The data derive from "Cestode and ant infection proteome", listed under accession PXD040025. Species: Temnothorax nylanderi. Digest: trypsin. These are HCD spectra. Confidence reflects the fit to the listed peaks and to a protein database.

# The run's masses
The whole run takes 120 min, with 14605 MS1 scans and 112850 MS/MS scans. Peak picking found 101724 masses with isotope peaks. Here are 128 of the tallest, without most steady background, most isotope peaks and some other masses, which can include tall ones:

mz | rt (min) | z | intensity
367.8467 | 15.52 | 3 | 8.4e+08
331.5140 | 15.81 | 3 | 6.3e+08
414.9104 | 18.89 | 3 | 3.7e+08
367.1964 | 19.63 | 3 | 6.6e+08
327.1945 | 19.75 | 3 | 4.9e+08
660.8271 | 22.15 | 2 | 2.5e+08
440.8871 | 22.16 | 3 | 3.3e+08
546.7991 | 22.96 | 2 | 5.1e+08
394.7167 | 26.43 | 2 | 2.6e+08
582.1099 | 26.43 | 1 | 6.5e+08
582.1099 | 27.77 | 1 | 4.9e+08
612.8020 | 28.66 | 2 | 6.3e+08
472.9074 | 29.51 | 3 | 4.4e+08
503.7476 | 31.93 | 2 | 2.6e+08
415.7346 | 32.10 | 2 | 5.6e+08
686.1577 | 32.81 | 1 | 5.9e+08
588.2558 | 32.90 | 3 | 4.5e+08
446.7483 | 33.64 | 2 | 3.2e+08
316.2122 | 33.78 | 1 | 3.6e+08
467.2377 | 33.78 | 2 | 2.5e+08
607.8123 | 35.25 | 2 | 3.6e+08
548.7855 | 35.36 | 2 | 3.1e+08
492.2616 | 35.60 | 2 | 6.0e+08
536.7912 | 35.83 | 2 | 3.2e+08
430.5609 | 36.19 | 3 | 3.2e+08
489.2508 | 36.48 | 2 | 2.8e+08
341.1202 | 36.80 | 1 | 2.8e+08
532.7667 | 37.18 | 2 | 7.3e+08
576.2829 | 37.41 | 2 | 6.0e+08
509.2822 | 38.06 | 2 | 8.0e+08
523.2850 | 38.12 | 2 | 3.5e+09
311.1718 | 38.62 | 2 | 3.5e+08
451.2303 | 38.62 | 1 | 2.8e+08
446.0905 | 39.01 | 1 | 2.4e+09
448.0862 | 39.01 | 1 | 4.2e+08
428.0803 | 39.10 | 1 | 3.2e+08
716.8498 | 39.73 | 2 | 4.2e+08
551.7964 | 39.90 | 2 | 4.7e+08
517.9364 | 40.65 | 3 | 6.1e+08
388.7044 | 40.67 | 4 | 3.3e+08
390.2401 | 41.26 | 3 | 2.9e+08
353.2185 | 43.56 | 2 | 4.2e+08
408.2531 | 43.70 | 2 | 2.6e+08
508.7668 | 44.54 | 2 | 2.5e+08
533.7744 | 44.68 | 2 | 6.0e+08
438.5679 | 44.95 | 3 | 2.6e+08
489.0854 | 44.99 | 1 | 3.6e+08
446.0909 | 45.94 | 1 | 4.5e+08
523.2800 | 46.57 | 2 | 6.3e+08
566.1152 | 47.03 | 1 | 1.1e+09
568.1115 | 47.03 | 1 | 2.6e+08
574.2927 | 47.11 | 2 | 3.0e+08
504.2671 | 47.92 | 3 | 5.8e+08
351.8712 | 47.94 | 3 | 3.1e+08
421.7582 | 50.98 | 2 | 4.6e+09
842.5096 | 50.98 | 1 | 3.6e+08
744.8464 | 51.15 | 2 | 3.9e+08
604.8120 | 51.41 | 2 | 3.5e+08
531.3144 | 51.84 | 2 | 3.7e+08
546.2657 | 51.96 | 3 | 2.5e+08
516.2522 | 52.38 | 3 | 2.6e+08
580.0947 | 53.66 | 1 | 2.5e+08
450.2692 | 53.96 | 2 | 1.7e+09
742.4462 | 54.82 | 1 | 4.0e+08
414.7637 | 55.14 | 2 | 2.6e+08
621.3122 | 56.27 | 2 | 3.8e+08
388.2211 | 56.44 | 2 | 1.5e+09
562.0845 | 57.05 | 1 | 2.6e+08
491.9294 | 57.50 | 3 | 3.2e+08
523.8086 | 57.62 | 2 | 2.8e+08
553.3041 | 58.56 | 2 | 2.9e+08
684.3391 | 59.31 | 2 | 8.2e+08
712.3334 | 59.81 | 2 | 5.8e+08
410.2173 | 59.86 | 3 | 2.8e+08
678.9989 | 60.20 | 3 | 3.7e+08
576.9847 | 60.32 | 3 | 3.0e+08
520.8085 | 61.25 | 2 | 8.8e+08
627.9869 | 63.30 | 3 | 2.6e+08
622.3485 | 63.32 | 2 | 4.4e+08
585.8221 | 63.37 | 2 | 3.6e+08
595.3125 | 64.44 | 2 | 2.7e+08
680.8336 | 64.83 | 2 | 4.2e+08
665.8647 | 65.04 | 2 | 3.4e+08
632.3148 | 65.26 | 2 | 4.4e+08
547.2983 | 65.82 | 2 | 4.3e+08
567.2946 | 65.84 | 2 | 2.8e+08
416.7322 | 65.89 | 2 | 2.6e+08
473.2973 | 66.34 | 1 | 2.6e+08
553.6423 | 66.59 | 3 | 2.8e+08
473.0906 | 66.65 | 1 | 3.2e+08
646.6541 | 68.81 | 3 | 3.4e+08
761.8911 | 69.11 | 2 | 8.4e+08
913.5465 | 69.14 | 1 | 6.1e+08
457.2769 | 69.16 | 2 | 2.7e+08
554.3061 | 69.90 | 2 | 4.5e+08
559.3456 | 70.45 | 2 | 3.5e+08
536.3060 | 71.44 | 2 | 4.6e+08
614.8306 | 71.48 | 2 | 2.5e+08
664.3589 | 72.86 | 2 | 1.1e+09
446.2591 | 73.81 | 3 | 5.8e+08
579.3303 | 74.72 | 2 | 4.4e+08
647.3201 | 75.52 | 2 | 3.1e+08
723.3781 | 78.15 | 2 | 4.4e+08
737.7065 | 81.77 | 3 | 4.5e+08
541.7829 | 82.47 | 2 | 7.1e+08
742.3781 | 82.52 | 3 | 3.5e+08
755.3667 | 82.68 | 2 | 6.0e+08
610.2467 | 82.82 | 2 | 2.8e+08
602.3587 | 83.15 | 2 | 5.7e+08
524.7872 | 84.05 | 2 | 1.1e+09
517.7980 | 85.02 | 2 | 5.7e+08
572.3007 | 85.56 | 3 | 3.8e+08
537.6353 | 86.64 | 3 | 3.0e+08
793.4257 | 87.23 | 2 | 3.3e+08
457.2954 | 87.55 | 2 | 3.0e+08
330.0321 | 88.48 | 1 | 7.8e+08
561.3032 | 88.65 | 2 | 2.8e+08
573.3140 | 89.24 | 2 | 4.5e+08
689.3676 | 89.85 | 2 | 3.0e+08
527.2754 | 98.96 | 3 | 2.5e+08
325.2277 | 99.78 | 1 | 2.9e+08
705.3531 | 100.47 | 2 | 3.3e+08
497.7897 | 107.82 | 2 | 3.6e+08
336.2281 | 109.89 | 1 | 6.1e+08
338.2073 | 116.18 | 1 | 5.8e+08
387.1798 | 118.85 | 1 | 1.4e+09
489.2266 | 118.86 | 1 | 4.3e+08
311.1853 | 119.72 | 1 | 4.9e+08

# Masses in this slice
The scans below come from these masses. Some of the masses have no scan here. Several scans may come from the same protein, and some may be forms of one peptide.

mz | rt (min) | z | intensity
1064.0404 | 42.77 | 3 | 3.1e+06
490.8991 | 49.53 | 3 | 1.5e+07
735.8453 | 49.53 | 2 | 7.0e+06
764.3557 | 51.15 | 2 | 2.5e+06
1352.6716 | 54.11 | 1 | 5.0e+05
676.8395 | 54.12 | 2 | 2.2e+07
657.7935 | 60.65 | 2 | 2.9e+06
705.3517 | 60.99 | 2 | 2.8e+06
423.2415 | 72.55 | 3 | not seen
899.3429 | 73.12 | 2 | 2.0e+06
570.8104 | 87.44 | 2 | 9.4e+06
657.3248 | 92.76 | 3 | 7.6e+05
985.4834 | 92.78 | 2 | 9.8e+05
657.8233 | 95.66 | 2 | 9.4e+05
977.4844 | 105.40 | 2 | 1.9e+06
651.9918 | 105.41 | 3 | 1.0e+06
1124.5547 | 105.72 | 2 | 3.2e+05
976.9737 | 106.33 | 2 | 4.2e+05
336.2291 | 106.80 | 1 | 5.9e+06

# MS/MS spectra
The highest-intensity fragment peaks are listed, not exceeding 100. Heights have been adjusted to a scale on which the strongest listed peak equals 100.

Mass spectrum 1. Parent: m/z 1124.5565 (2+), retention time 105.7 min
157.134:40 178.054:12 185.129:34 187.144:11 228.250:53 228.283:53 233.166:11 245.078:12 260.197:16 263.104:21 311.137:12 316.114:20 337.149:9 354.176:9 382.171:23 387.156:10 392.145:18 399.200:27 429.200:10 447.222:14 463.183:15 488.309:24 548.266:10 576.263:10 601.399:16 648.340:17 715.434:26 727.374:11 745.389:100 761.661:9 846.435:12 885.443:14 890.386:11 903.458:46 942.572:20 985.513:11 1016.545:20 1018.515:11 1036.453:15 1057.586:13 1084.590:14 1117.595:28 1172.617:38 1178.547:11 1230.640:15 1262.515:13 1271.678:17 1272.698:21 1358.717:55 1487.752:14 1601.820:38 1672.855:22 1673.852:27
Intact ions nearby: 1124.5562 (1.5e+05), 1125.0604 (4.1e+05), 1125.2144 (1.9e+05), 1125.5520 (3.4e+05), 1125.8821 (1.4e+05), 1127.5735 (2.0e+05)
What each peak is:
ion	m/z
a2	157.134
b2	185.129
y2	260.197
DEA internal	316.114
FDE internal	392.145
b4	447.222
FDEA internal	463.183
y4	488.309
b5	576.263
y5	601.399
y6	715.434
b8	890.386
y8	942.572
y9	1057.586
y10	1172.617
y11	1271.678
y12	1358.717
y13	1487.752
y14	1601.820
y15	1672.855
y15 M+1	1673.852
Call: ALFDEANESVDDNLNLDIIK (99%)

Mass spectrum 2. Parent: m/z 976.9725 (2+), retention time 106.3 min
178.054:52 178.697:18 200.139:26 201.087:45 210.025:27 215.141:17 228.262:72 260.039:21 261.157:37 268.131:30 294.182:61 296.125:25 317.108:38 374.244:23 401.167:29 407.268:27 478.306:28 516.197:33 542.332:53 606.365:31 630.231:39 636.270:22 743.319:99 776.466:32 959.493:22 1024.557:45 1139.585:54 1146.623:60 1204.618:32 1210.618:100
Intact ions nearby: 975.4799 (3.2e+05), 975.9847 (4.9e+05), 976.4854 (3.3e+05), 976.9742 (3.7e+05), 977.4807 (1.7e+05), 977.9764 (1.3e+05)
What each peak is:
ion	m/z
y2	294.182
b3-18	296.125
SDN internal	317.108
b4	401.167
y3	407.268
y4	478.306
b5	516.197
y5	606.365
b6	630.231
b7	743.319
y7	776.466
y9	1024.557
y10	1139.585
y11-64	1146.623
y11	1210.618
Call: [Gln->pyro-Glu]-QTTSDNIADTM[Oxidation]GLQAIFK (99%)

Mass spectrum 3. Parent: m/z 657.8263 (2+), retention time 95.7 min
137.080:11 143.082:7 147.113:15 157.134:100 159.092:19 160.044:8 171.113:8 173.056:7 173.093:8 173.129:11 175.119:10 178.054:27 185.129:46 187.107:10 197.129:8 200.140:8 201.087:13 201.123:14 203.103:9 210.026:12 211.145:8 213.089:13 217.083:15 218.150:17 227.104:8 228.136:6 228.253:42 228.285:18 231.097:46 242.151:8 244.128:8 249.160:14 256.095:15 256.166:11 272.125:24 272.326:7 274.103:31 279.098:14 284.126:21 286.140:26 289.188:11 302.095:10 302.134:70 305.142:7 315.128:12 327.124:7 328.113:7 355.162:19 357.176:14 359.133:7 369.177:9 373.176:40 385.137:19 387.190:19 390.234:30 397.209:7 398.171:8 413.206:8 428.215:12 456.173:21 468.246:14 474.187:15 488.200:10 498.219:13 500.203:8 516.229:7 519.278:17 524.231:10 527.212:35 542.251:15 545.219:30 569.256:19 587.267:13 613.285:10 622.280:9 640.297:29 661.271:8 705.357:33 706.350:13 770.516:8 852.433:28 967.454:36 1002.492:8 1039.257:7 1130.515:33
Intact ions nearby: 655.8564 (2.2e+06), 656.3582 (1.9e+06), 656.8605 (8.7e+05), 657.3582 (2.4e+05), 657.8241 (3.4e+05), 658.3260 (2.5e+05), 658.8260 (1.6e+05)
What each peak is:
ion	m/z
y1	147.113
a2	157.134
Imm-W	159.092
b2	185.129
y2-18	200.140
y2-17	201.123
y2	218.150
TAA internal	244.128
ETA-18 internal	284.126
y3	289.188
ETA internal	302.134
y4	390.234
y5	519.278
y6	705.357
y7	852.433
y8	967.454
y9	1130.515
Call: ALYDFWETAAK (99%)

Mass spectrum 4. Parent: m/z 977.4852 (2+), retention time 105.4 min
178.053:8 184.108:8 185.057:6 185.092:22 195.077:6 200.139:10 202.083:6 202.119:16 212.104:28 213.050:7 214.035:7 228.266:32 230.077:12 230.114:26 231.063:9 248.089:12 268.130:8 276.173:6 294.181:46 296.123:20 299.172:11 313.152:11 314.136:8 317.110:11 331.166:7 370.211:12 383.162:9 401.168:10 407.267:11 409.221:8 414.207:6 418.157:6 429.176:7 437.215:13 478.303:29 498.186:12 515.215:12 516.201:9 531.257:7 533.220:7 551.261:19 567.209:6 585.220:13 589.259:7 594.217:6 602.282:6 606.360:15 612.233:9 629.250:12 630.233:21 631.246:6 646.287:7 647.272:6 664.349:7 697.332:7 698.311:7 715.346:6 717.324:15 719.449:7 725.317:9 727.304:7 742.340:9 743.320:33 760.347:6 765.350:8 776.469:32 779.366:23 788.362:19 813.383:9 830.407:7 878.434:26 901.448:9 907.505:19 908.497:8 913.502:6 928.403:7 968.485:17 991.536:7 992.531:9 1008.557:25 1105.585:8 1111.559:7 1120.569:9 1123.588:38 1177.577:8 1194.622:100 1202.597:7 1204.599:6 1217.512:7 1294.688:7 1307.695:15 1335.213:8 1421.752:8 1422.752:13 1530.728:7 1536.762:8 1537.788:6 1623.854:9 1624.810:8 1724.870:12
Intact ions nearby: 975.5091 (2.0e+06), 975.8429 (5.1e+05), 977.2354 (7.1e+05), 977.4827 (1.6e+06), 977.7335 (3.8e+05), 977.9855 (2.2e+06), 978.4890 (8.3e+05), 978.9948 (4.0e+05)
Compared with scan 2, the neutral mass is about 1.03 Da heavier. The peaks in common include scan 2's y2, y3, y4, y5 and y7.
What each peak is:
ion	m/z
DN-28 internal	202.083
a2	202.119
b2-18	212.104
DN internal	230.077
b2	230.114
y2-18	276.173
y2	294.181
NIA internal	299.172
b3-18	313.152
b3-17	314.136
SDN internal	317.110
b3	331.166
GLQA internal	370.211
b4-17	401.168
y3	407.267
TSDN internal	418.157
y4	478.303
b5-18	515.215
b5-17	516.201
b5	533.220
y5	606.360
b6-18	629.250
b6-17	630.233
b6	647.272
y6	719.449
b7-18	742.340
b7-17	743.320
b7	760.347
y7	776.469
b8-18	813.383
y8	907.505
b9-18	928.403
parent-18^2+	968.485
y9-17	991.536
y9	1008.557
y10-18	1105.585
y10	1123.588
y11-17	1177.577
y11	1194.622
b12-18	1217.512
y12	1307.695
y13	1421.752
y13 M+1	1422.752
y14	1536.762
y16	1724.870
Call: QTTSDNIADTMGLQAIFK (99%)

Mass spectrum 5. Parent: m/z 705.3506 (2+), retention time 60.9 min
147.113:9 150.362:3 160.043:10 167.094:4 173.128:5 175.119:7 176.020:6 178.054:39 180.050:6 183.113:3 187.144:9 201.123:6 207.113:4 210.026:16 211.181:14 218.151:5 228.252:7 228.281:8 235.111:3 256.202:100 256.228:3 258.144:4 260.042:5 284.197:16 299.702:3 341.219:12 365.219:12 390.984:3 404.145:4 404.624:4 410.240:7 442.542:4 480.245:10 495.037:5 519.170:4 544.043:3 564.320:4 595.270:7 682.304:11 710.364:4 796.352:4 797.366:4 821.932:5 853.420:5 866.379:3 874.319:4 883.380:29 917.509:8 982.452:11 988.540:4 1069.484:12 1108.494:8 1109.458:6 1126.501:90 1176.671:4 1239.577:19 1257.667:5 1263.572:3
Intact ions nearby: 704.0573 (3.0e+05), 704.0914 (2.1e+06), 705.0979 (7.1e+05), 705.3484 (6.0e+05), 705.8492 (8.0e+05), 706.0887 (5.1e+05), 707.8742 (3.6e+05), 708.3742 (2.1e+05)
What each peak is:
ion	m/z
y1	147.113
y2-17	201.123
y2	218.151
a2	256.202
IGS internal	258.144
b2	284.197
b3	341.219
y3	365.219
b4-18	410.240
y4	480.245
y5	595.270
y6	682.304
y7	796.352
y8	883.380
y9	982.452
y10	1069.484
y11-18	1108.494
y11-17	1109.458
y11	1126.501
y12	1239.577
b12	1263.572
Call: [Carbamidomethyl]-IIGSVSNSDDFAK (70%)

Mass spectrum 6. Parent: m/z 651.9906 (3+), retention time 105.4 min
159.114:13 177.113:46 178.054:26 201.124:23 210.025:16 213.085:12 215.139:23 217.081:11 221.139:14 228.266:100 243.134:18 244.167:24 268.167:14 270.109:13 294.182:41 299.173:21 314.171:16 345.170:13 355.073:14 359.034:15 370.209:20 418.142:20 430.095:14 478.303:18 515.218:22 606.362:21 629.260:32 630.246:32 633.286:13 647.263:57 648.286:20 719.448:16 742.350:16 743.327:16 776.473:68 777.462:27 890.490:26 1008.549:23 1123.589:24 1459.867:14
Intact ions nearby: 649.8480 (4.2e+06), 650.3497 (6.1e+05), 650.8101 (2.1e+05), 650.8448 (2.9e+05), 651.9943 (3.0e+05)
Same neutral mass as scan 4, at another charge and at about the same time. Recurring here: scan 4's b6, y2, y4, y5, y6, y7, y9 and y10.
What each peak is:
ion	m/z
b2-17	213.085
DT internal	217.081
y2	294.182
NIA internal	299.173
GLQA internal	370.209
y4	478.303
b5-18	515.218
y5	606.362
b6-18	629.260
b6-17	630.246
b6	647.263
y6	719.448
b7-18	742.350
b7-17	743.327
y7	776.473
y8-17	890.490
y9	1008.549
y10	1123.589
Call: QTTSDNIADTMGLQAIFK (90%)

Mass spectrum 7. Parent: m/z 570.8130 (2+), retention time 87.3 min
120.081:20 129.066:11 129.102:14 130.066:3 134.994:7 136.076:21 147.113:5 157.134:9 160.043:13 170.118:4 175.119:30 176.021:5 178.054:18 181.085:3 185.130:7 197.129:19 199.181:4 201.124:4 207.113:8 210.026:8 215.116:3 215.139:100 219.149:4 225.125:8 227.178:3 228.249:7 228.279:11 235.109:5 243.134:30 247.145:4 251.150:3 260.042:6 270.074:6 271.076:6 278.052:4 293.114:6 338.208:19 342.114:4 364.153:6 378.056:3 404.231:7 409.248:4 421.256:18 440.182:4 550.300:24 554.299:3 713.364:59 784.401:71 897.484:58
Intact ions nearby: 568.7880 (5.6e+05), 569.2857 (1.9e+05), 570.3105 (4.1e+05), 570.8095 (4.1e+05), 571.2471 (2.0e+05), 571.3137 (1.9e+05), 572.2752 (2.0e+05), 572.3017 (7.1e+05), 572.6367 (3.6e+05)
What each peak is:
ion	m/z
Imm-F	120.081
Imm-Y	136.076
LA-28 internal	157.134
y1	175.119
LA internal	185.130
AY-28 internal	207.113
a2	215.139
FV-28 internal	219.149
b2-18	225.125
AY internal	235.109
b2	243.134
FV internal	247.145
YE internal	293.114
b3-18	338.208
AYE internal	364.153
y3-17	404.231
b4-18	409.248
y3	421.256
YEF internal	440.182
y4	550.300
y5	713.364
y6	784.401
y7	897.484
Call: EILAYEFVR selected as M+1 (99%)

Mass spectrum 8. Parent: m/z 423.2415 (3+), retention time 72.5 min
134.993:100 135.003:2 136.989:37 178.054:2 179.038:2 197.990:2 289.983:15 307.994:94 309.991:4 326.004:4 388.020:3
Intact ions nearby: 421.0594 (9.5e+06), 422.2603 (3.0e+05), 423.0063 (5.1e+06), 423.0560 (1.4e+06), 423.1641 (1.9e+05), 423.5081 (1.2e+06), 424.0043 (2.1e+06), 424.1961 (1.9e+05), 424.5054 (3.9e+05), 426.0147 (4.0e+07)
What each peak is: none
Call: none found

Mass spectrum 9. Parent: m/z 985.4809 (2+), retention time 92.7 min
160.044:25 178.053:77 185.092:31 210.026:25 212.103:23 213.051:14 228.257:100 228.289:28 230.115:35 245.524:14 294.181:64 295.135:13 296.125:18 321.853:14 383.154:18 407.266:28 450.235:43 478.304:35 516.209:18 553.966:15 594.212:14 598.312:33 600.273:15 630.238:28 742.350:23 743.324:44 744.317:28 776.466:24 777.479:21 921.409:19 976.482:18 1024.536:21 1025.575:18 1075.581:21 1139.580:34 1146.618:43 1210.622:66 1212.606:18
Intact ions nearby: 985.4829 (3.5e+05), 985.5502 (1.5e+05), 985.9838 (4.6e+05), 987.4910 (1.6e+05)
Against scan 4, this peptide measures about 15.99 Da heavier. Shared peaks include that scan's b2, y2, y3, y4 and y7. Moved by the same mass: scan 4's y10 to 1139.580, y11 to 1210.622.
What each peak is:
ion	m/z
b2-18	212.103
b2	230.115
y2	294.181
y3	407.266
y4	478.304
b6-17	630.238
b7-18	742.350
b7-17	743.324
y7	776.466
parent-18^2+	976.482
y10-64	1075.581
y10	1139.580
y11-64	1146.618
y11	1210.622
Call: QTTSDNIADTM[Oxidation]GLQAIFK (90%)

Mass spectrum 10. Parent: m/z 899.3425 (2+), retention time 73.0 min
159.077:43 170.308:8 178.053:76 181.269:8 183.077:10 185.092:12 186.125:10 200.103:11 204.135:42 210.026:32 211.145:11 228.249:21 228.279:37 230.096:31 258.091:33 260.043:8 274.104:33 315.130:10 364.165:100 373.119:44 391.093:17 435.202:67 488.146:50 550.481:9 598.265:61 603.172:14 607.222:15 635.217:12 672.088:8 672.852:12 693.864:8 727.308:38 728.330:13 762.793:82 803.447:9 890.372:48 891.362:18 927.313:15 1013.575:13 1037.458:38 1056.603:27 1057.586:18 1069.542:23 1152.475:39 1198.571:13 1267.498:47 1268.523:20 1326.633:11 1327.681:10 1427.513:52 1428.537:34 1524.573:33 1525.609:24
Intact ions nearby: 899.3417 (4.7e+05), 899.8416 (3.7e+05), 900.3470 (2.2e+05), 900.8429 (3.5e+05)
What each peak is:
ion	m/z
b2	159.077
y2-18	186.125
y2	204.135
PC[Carbamidomethyl]-28 internal	230.096
PC[Carbamidomethyl] internal	258.091
b3	274.104
y3	364.165
DPC[Carbamidomethyl] internal	373.119
C[Carbamidomethyl]DD internal	391.093
y4	435.202
DPC[Carbamidomethyl]D internal	488.146
y5	598.265
PC[Carbamidomethyl]DDF internal	635.217
y6	727.308
y12^2+	762.793
y7	890.372
y9	1152.475
y10	1267.498
y11	1427.513
y12	1524.573
Call: SADPC[Carbamidomethyl]DDFYEYAC[Carbamidomethyl]GK (99%)

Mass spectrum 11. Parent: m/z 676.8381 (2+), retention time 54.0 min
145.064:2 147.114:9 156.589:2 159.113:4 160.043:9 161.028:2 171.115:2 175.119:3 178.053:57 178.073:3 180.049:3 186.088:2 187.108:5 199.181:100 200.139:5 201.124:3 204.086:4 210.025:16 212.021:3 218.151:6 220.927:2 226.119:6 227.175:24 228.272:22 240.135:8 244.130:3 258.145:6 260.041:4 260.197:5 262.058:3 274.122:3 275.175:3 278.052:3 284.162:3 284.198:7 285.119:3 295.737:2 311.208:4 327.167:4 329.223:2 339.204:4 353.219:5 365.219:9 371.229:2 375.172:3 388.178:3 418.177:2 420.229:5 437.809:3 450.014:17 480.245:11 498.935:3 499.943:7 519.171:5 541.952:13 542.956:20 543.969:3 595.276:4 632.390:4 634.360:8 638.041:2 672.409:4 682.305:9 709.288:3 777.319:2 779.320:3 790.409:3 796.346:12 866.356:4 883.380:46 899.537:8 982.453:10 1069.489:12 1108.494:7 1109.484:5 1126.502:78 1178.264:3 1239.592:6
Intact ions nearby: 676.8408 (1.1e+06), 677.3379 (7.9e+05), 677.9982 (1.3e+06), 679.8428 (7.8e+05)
What each peak is:
ion	m/z
y1	147.114
SV-28 internal	159.113
SV internal	187.108
a2	199.181
y2-18	200.139
y2-17	201.124
y2	218.151
GSV-18 internal	226.119
b2	227.175
IGS-18 internal	240.135
GSV internal	244.130
IGS internal	258.145
b3	284.198
b4-18	353.219
y3	365.219
b4	371.229
y4	480.245
y5	595.276
y6	682.305
y7-17	779.320
y7	796.346
y8-17	866.356
y8	883.380
y9	982.453
y10	1069.489
y11-18	1108.494
y11-17	1109.484
y11	1126.502
y12	1239.592
Call: IIGSVSNSDDFAK (99%)

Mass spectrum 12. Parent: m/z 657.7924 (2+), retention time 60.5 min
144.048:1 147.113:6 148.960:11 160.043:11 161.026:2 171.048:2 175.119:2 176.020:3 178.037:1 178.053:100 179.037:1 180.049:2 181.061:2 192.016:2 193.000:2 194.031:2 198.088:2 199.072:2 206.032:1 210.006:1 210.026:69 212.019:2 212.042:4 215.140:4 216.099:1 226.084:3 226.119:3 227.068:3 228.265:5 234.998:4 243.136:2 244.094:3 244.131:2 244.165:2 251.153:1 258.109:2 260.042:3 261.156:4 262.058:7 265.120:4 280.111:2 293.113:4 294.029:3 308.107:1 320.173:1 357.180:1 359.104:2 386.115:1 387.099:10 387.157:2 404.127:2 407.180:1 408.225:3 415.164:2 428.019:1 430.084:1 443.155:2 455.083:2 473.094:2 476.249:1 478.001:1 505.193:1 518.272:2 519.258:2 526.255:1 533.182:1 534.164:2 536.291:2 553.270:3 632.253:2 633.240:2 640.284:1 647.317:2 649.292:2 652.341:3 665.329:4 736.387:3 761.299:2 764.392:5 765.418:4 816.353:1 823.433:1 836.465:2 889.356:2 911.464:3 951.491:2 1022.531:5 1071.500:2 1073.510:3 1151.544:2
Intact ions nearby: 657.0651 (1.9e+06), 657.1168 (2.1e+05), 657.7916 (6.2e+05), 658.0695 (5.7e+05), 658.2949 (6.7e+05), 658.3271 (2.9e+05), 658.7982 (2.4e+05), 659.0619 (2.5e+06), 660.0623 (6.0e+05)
What each peak is:
ion	m/z
y1	147.113
a2	216.099
b2-18	226.084
b2-17	227.068
b2	244.094
y2-17	244.131
y2	261.156
b3-18	386.115
b3-17	387.099
b3	404.127
y3	408.225
y4-18	518.272
y4-17	519.258
b4-18	533.182
b4-17	534.164
y4	536.291
b5-18	632.253
b5-17	633.240
y5-18	647.317
parent-17^2+	649.292
y5	665.329
b6-18	761.299
y6	764.392
b7-18	889.356
y7	911.464
y8	1071.500
Call: QDC[Carbamidomethyl]FVEQFNK (99%)
Probable co-eluting peptide: YEADALVTYNR/2 at m/z 657.82, with y1 175.119, b2 293.113, y5 652.341, y7 836.465, y8 951.491, y9 1022.531

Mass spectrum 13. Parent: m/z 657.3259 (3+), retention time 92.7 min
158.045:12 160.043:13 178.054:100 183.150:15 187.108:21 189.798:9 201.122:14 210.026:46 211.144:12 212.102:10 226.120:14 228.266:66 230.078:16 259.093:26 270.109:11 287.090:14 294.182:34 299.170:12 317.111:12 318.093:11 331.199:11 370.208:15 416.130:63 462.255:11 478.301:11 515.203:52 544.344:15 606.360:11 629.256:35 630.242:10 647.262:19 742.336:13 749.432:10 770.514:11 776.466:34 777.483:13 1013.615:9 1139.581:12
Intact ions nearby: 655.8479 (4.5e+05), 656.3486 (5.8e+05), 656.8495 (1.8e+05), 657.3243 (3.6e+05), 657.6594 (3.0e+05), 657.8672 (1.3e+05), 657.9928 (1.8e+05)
Same neutral mass as scan 9, in a different charge state and at about the same time. The peaks in common include scan 9's y2, y4, y7 and y10.
What each peak is:
ion	m/z
b2-18	212.102
y2	294.182
NIA internal	299.170
SDN internal	317.111
GLQA internal	370.208
y8^2+	462.255
y4	478.301
y5	606.360
b6-18	629.256
b6-17	630.242
b6	647.262
b7-18	742.336
y7	776.466
y10	1139.581
Call: QTTSDNIADTM[Oxidation]GLQAIFK (90%)

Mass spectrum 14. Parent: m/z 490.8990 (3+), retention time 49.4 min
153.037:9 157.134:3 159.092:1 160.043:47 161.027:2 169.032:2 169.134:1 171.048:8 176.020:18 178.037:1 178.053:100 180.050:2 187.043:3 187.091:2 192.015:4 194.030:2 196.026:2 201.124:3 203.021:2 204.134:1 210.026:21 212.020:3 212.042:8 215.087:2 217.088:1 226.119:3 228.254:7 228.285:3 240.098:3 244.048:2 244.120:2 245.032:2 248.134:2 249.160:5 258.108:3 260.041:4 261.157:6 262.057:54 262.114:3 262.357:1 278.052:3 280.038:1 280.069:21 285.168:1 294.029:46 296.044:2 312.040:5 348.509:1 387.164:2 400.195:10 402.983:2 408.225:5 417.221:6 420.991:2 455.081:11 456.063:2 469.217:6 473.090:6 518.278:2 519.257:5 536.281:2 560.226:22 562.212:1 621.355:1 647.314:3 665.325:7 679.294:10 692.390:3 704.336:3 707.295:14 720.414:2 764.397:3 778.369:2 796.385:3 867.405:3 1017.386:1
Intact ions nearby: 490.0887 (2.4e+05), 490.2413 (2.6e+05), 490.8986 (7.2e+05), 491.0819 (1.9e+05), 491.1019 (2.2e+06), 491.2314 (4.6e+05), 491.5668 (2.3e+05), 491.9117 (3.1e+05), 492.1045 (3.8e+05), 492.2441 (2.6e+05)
Against scan 12, the neutral mass is about 156.10 Da heavier. Shared peaks include that scan's y2, y3, y4, y5 and y6. Shifted by that mass: scan 12's b2 to 400.195 (b3 here), b3 to 560.226 (b4 here).
What each peak is:
ion	m/z
y2	261.157
b2	285.168
b3	400.195
y3	408.225
y4-17	519.257
y4	536.281
b4	560.226
y5-18	647.314
y5	665.325
b5	707.295
y6	764.397
Call: RQDC[Carbamidomethyl]FVEQFNK (90%)

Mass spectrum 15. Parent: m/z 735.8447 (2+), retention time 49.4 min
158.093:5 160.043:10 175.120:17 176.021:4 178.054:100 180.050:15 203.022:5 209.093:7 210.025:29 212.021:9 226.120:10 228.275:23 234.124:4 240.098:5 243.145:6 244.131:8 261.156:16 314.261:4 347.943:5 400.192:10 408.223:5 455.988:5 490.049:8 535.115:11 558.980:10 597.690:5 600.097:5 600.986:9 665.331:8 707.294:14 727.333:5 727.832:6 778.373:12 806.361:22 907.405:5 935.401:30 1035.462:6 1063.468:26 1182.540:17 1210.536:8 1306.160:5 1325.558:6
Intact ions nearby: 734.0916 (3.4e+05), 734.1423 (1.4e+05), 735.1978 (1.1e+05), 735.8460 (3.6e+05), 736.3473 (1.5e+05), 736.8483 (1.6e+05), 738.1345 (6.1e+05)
The same neutral mass as scan 14, in a different charge state and at about the same time. Shared peaks include scan 14's b3, b5, y2, y3 and y5.
What each peak is:
ion	m/z
y2-18	243.145
y2-17	244.131
y2	261.156
b3	400.192
y3	408.223
y5	665.331
b5	707.294
parent-17^2+	727.333
parent-17^2+ M+1	727.832
b6	806.361
a7	907.405
b7	935.401
a8	1035.462
b8	1063.468
a9	1182.540
b9	1210.536
Call: RQDC[Carbamidomethyl]FVEQFNK (99%)

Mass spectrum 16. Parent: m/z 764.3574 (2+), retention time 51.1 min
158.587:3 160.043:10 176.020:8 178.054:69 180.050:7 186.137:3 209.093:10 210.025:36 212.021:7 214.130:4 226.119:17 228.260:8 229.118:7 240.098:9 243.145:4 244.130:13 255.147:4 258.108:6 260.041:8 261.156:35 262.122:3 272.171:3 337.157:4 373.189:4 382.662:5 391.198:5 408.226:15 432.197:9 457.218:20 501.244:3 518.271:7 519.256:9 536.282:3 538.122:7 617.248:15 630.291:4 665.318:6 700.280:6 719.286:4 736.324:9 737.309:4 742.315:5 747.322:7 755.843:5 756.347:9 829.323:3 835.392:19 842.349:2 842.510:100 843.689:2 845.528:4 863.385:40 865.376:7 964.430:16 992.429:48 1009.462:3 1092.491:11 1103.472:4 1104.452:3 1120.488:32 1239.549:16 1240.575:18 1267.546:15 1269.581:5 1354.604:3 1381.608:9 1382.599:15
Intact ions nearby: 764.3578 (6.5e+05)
Relative to scan 14, the neutral mass is about 57.03 Da heavier. Recurring here: scan 14's y2, y3 and y4. Shifted by that mass: scan 14's b3 to 457.218, b4 to 617.248.
What each peak is:
ion	m/z
a1	186.137
b1	214.130
y2-18	243.145
y2-17	244.130
y2	261.156
b5^2+	382.662
y3-17	391.198
y3	408.226
b6^2+	432.197
b3	457.218
y4-18	518.271
y4-17	519.256
y4	536.282
b4	617.248
parent-17^2+	755.843
a6	835.392
b6	863.385
a7	964.430
b7	992.429
a8	1092.491
b8	1120.488
b9	1267.546
b10	1381.608
Call: [Carbamidomethyl]-RQDC[Carbamidomethyl]FVEQFNK (80%)

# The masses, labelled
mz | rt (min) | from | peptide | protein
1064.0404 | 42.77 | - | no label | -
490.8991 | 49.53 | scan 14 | RQDC[Carbamidomethyl]FVEQFNK | a variant or close relative of Endothelin-converting enzyme 1 (A0A4S2L4W0)
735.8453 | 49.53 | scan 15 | RQDC[Carbamidomethyl]FVEQFNK | a variant or close relative of Endothelin-converting enzyme 1 (A0A4S2L4W0)
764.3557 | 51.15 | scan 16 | [Carbamidomethyl]-RQDC[Carbamidomethyl]FVEQFNK (uncertain) | a variant or close relative of Endothelin-converting enzyme 1 (A0A4S2L4W0), if the peptide is right
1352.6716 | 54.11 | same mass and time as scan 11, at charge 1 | IIGSVSNSDDFAK | a variant or close relative of Endothelin-converting enzyme 1 (A0A4S2L4W0)
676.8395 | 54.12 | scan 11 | IIGSVSNSDDFAK | a variant or close relative of Endothelin-converting enzyme 1 (A0A4S2L4W0)
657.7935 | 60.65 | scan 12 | QDC[Carbamidomethyl]FVEQFNK | a variant or close relative of Endothelin-converting enzyme 1 (A0A4S2L4W0)
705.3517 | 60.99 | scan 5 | [Carbamidomethyl]-IIGSVSNSDDFAK (uncertain) | a variant or close relative of Endothelin-converting enzyme 1 (A0A4S2L4W0), if the peptide is right
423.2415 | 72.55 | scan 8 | no label | -
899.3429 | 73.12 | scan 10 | SADPC[Carbamidomethyl]DDFYEYAC[Carbamidomethyl]GK | Endothelin-converting enzyme 1 (A0A4S2L4W0)
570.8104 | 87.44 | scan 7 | EILAYEFVR selected as M+1 | a variant or close relative of Endothelin-converting enzyme 1 (A0A4S2L4W0)
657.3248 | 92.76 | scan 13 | QTTSDNIADTM[Oxidation]GLQAIFK | a variant or close relative of Endothelin-converting enzyme 1 (A0A4S2L4W0)
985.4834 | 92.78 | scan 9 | QTTSDNIADTM[Oxidation]GLQAIFK | a variant or close relative of Endothelin-converting enzyme 1 (A0A4S2L4W0)
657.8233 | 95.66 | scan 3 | ALYDFWETAAK | a variant or close relative of Endothelin-converting enzyme 1 (A0A4S2L4W0)
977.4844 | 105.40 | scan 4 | QTTSDNIADTMGLQAIFK | a variant or close relative of Endothelin-converting enzyme 1 (A0A4S2L4W0)
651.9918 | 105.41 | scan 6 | QTTSDNIADTMGLQAIFK | a variant or close relative of Endothelin-converting enzyme 1 (A0A4S2L4W0)
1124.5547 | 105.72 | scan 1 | ALFDEANESVDDNLNLDIIK | a variant or close relative of Endothelin-converting enzyme 1 (A0A4S2L4W0)
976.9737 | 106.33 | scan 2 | [Gln->pyro-Glu]-QTTSDNIADTM[Oxidation]GLQAIFK | a variant or close relative of Endothelin-converting enzyme 1 (A0A4S2L4W0)
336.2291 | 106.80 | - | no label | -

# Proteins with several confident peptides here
- Scans 1, 2, 3, 4, 6, 7, 9, 10, 11, 12, 13, 14 and 15: 8 peptides of Endothelin-converting enzyme 1 (DBV15_08331, A0A4S2L4W0, Temnothorax longispinosus) or of its close relatives. Scans 5 and 16 may belong here too.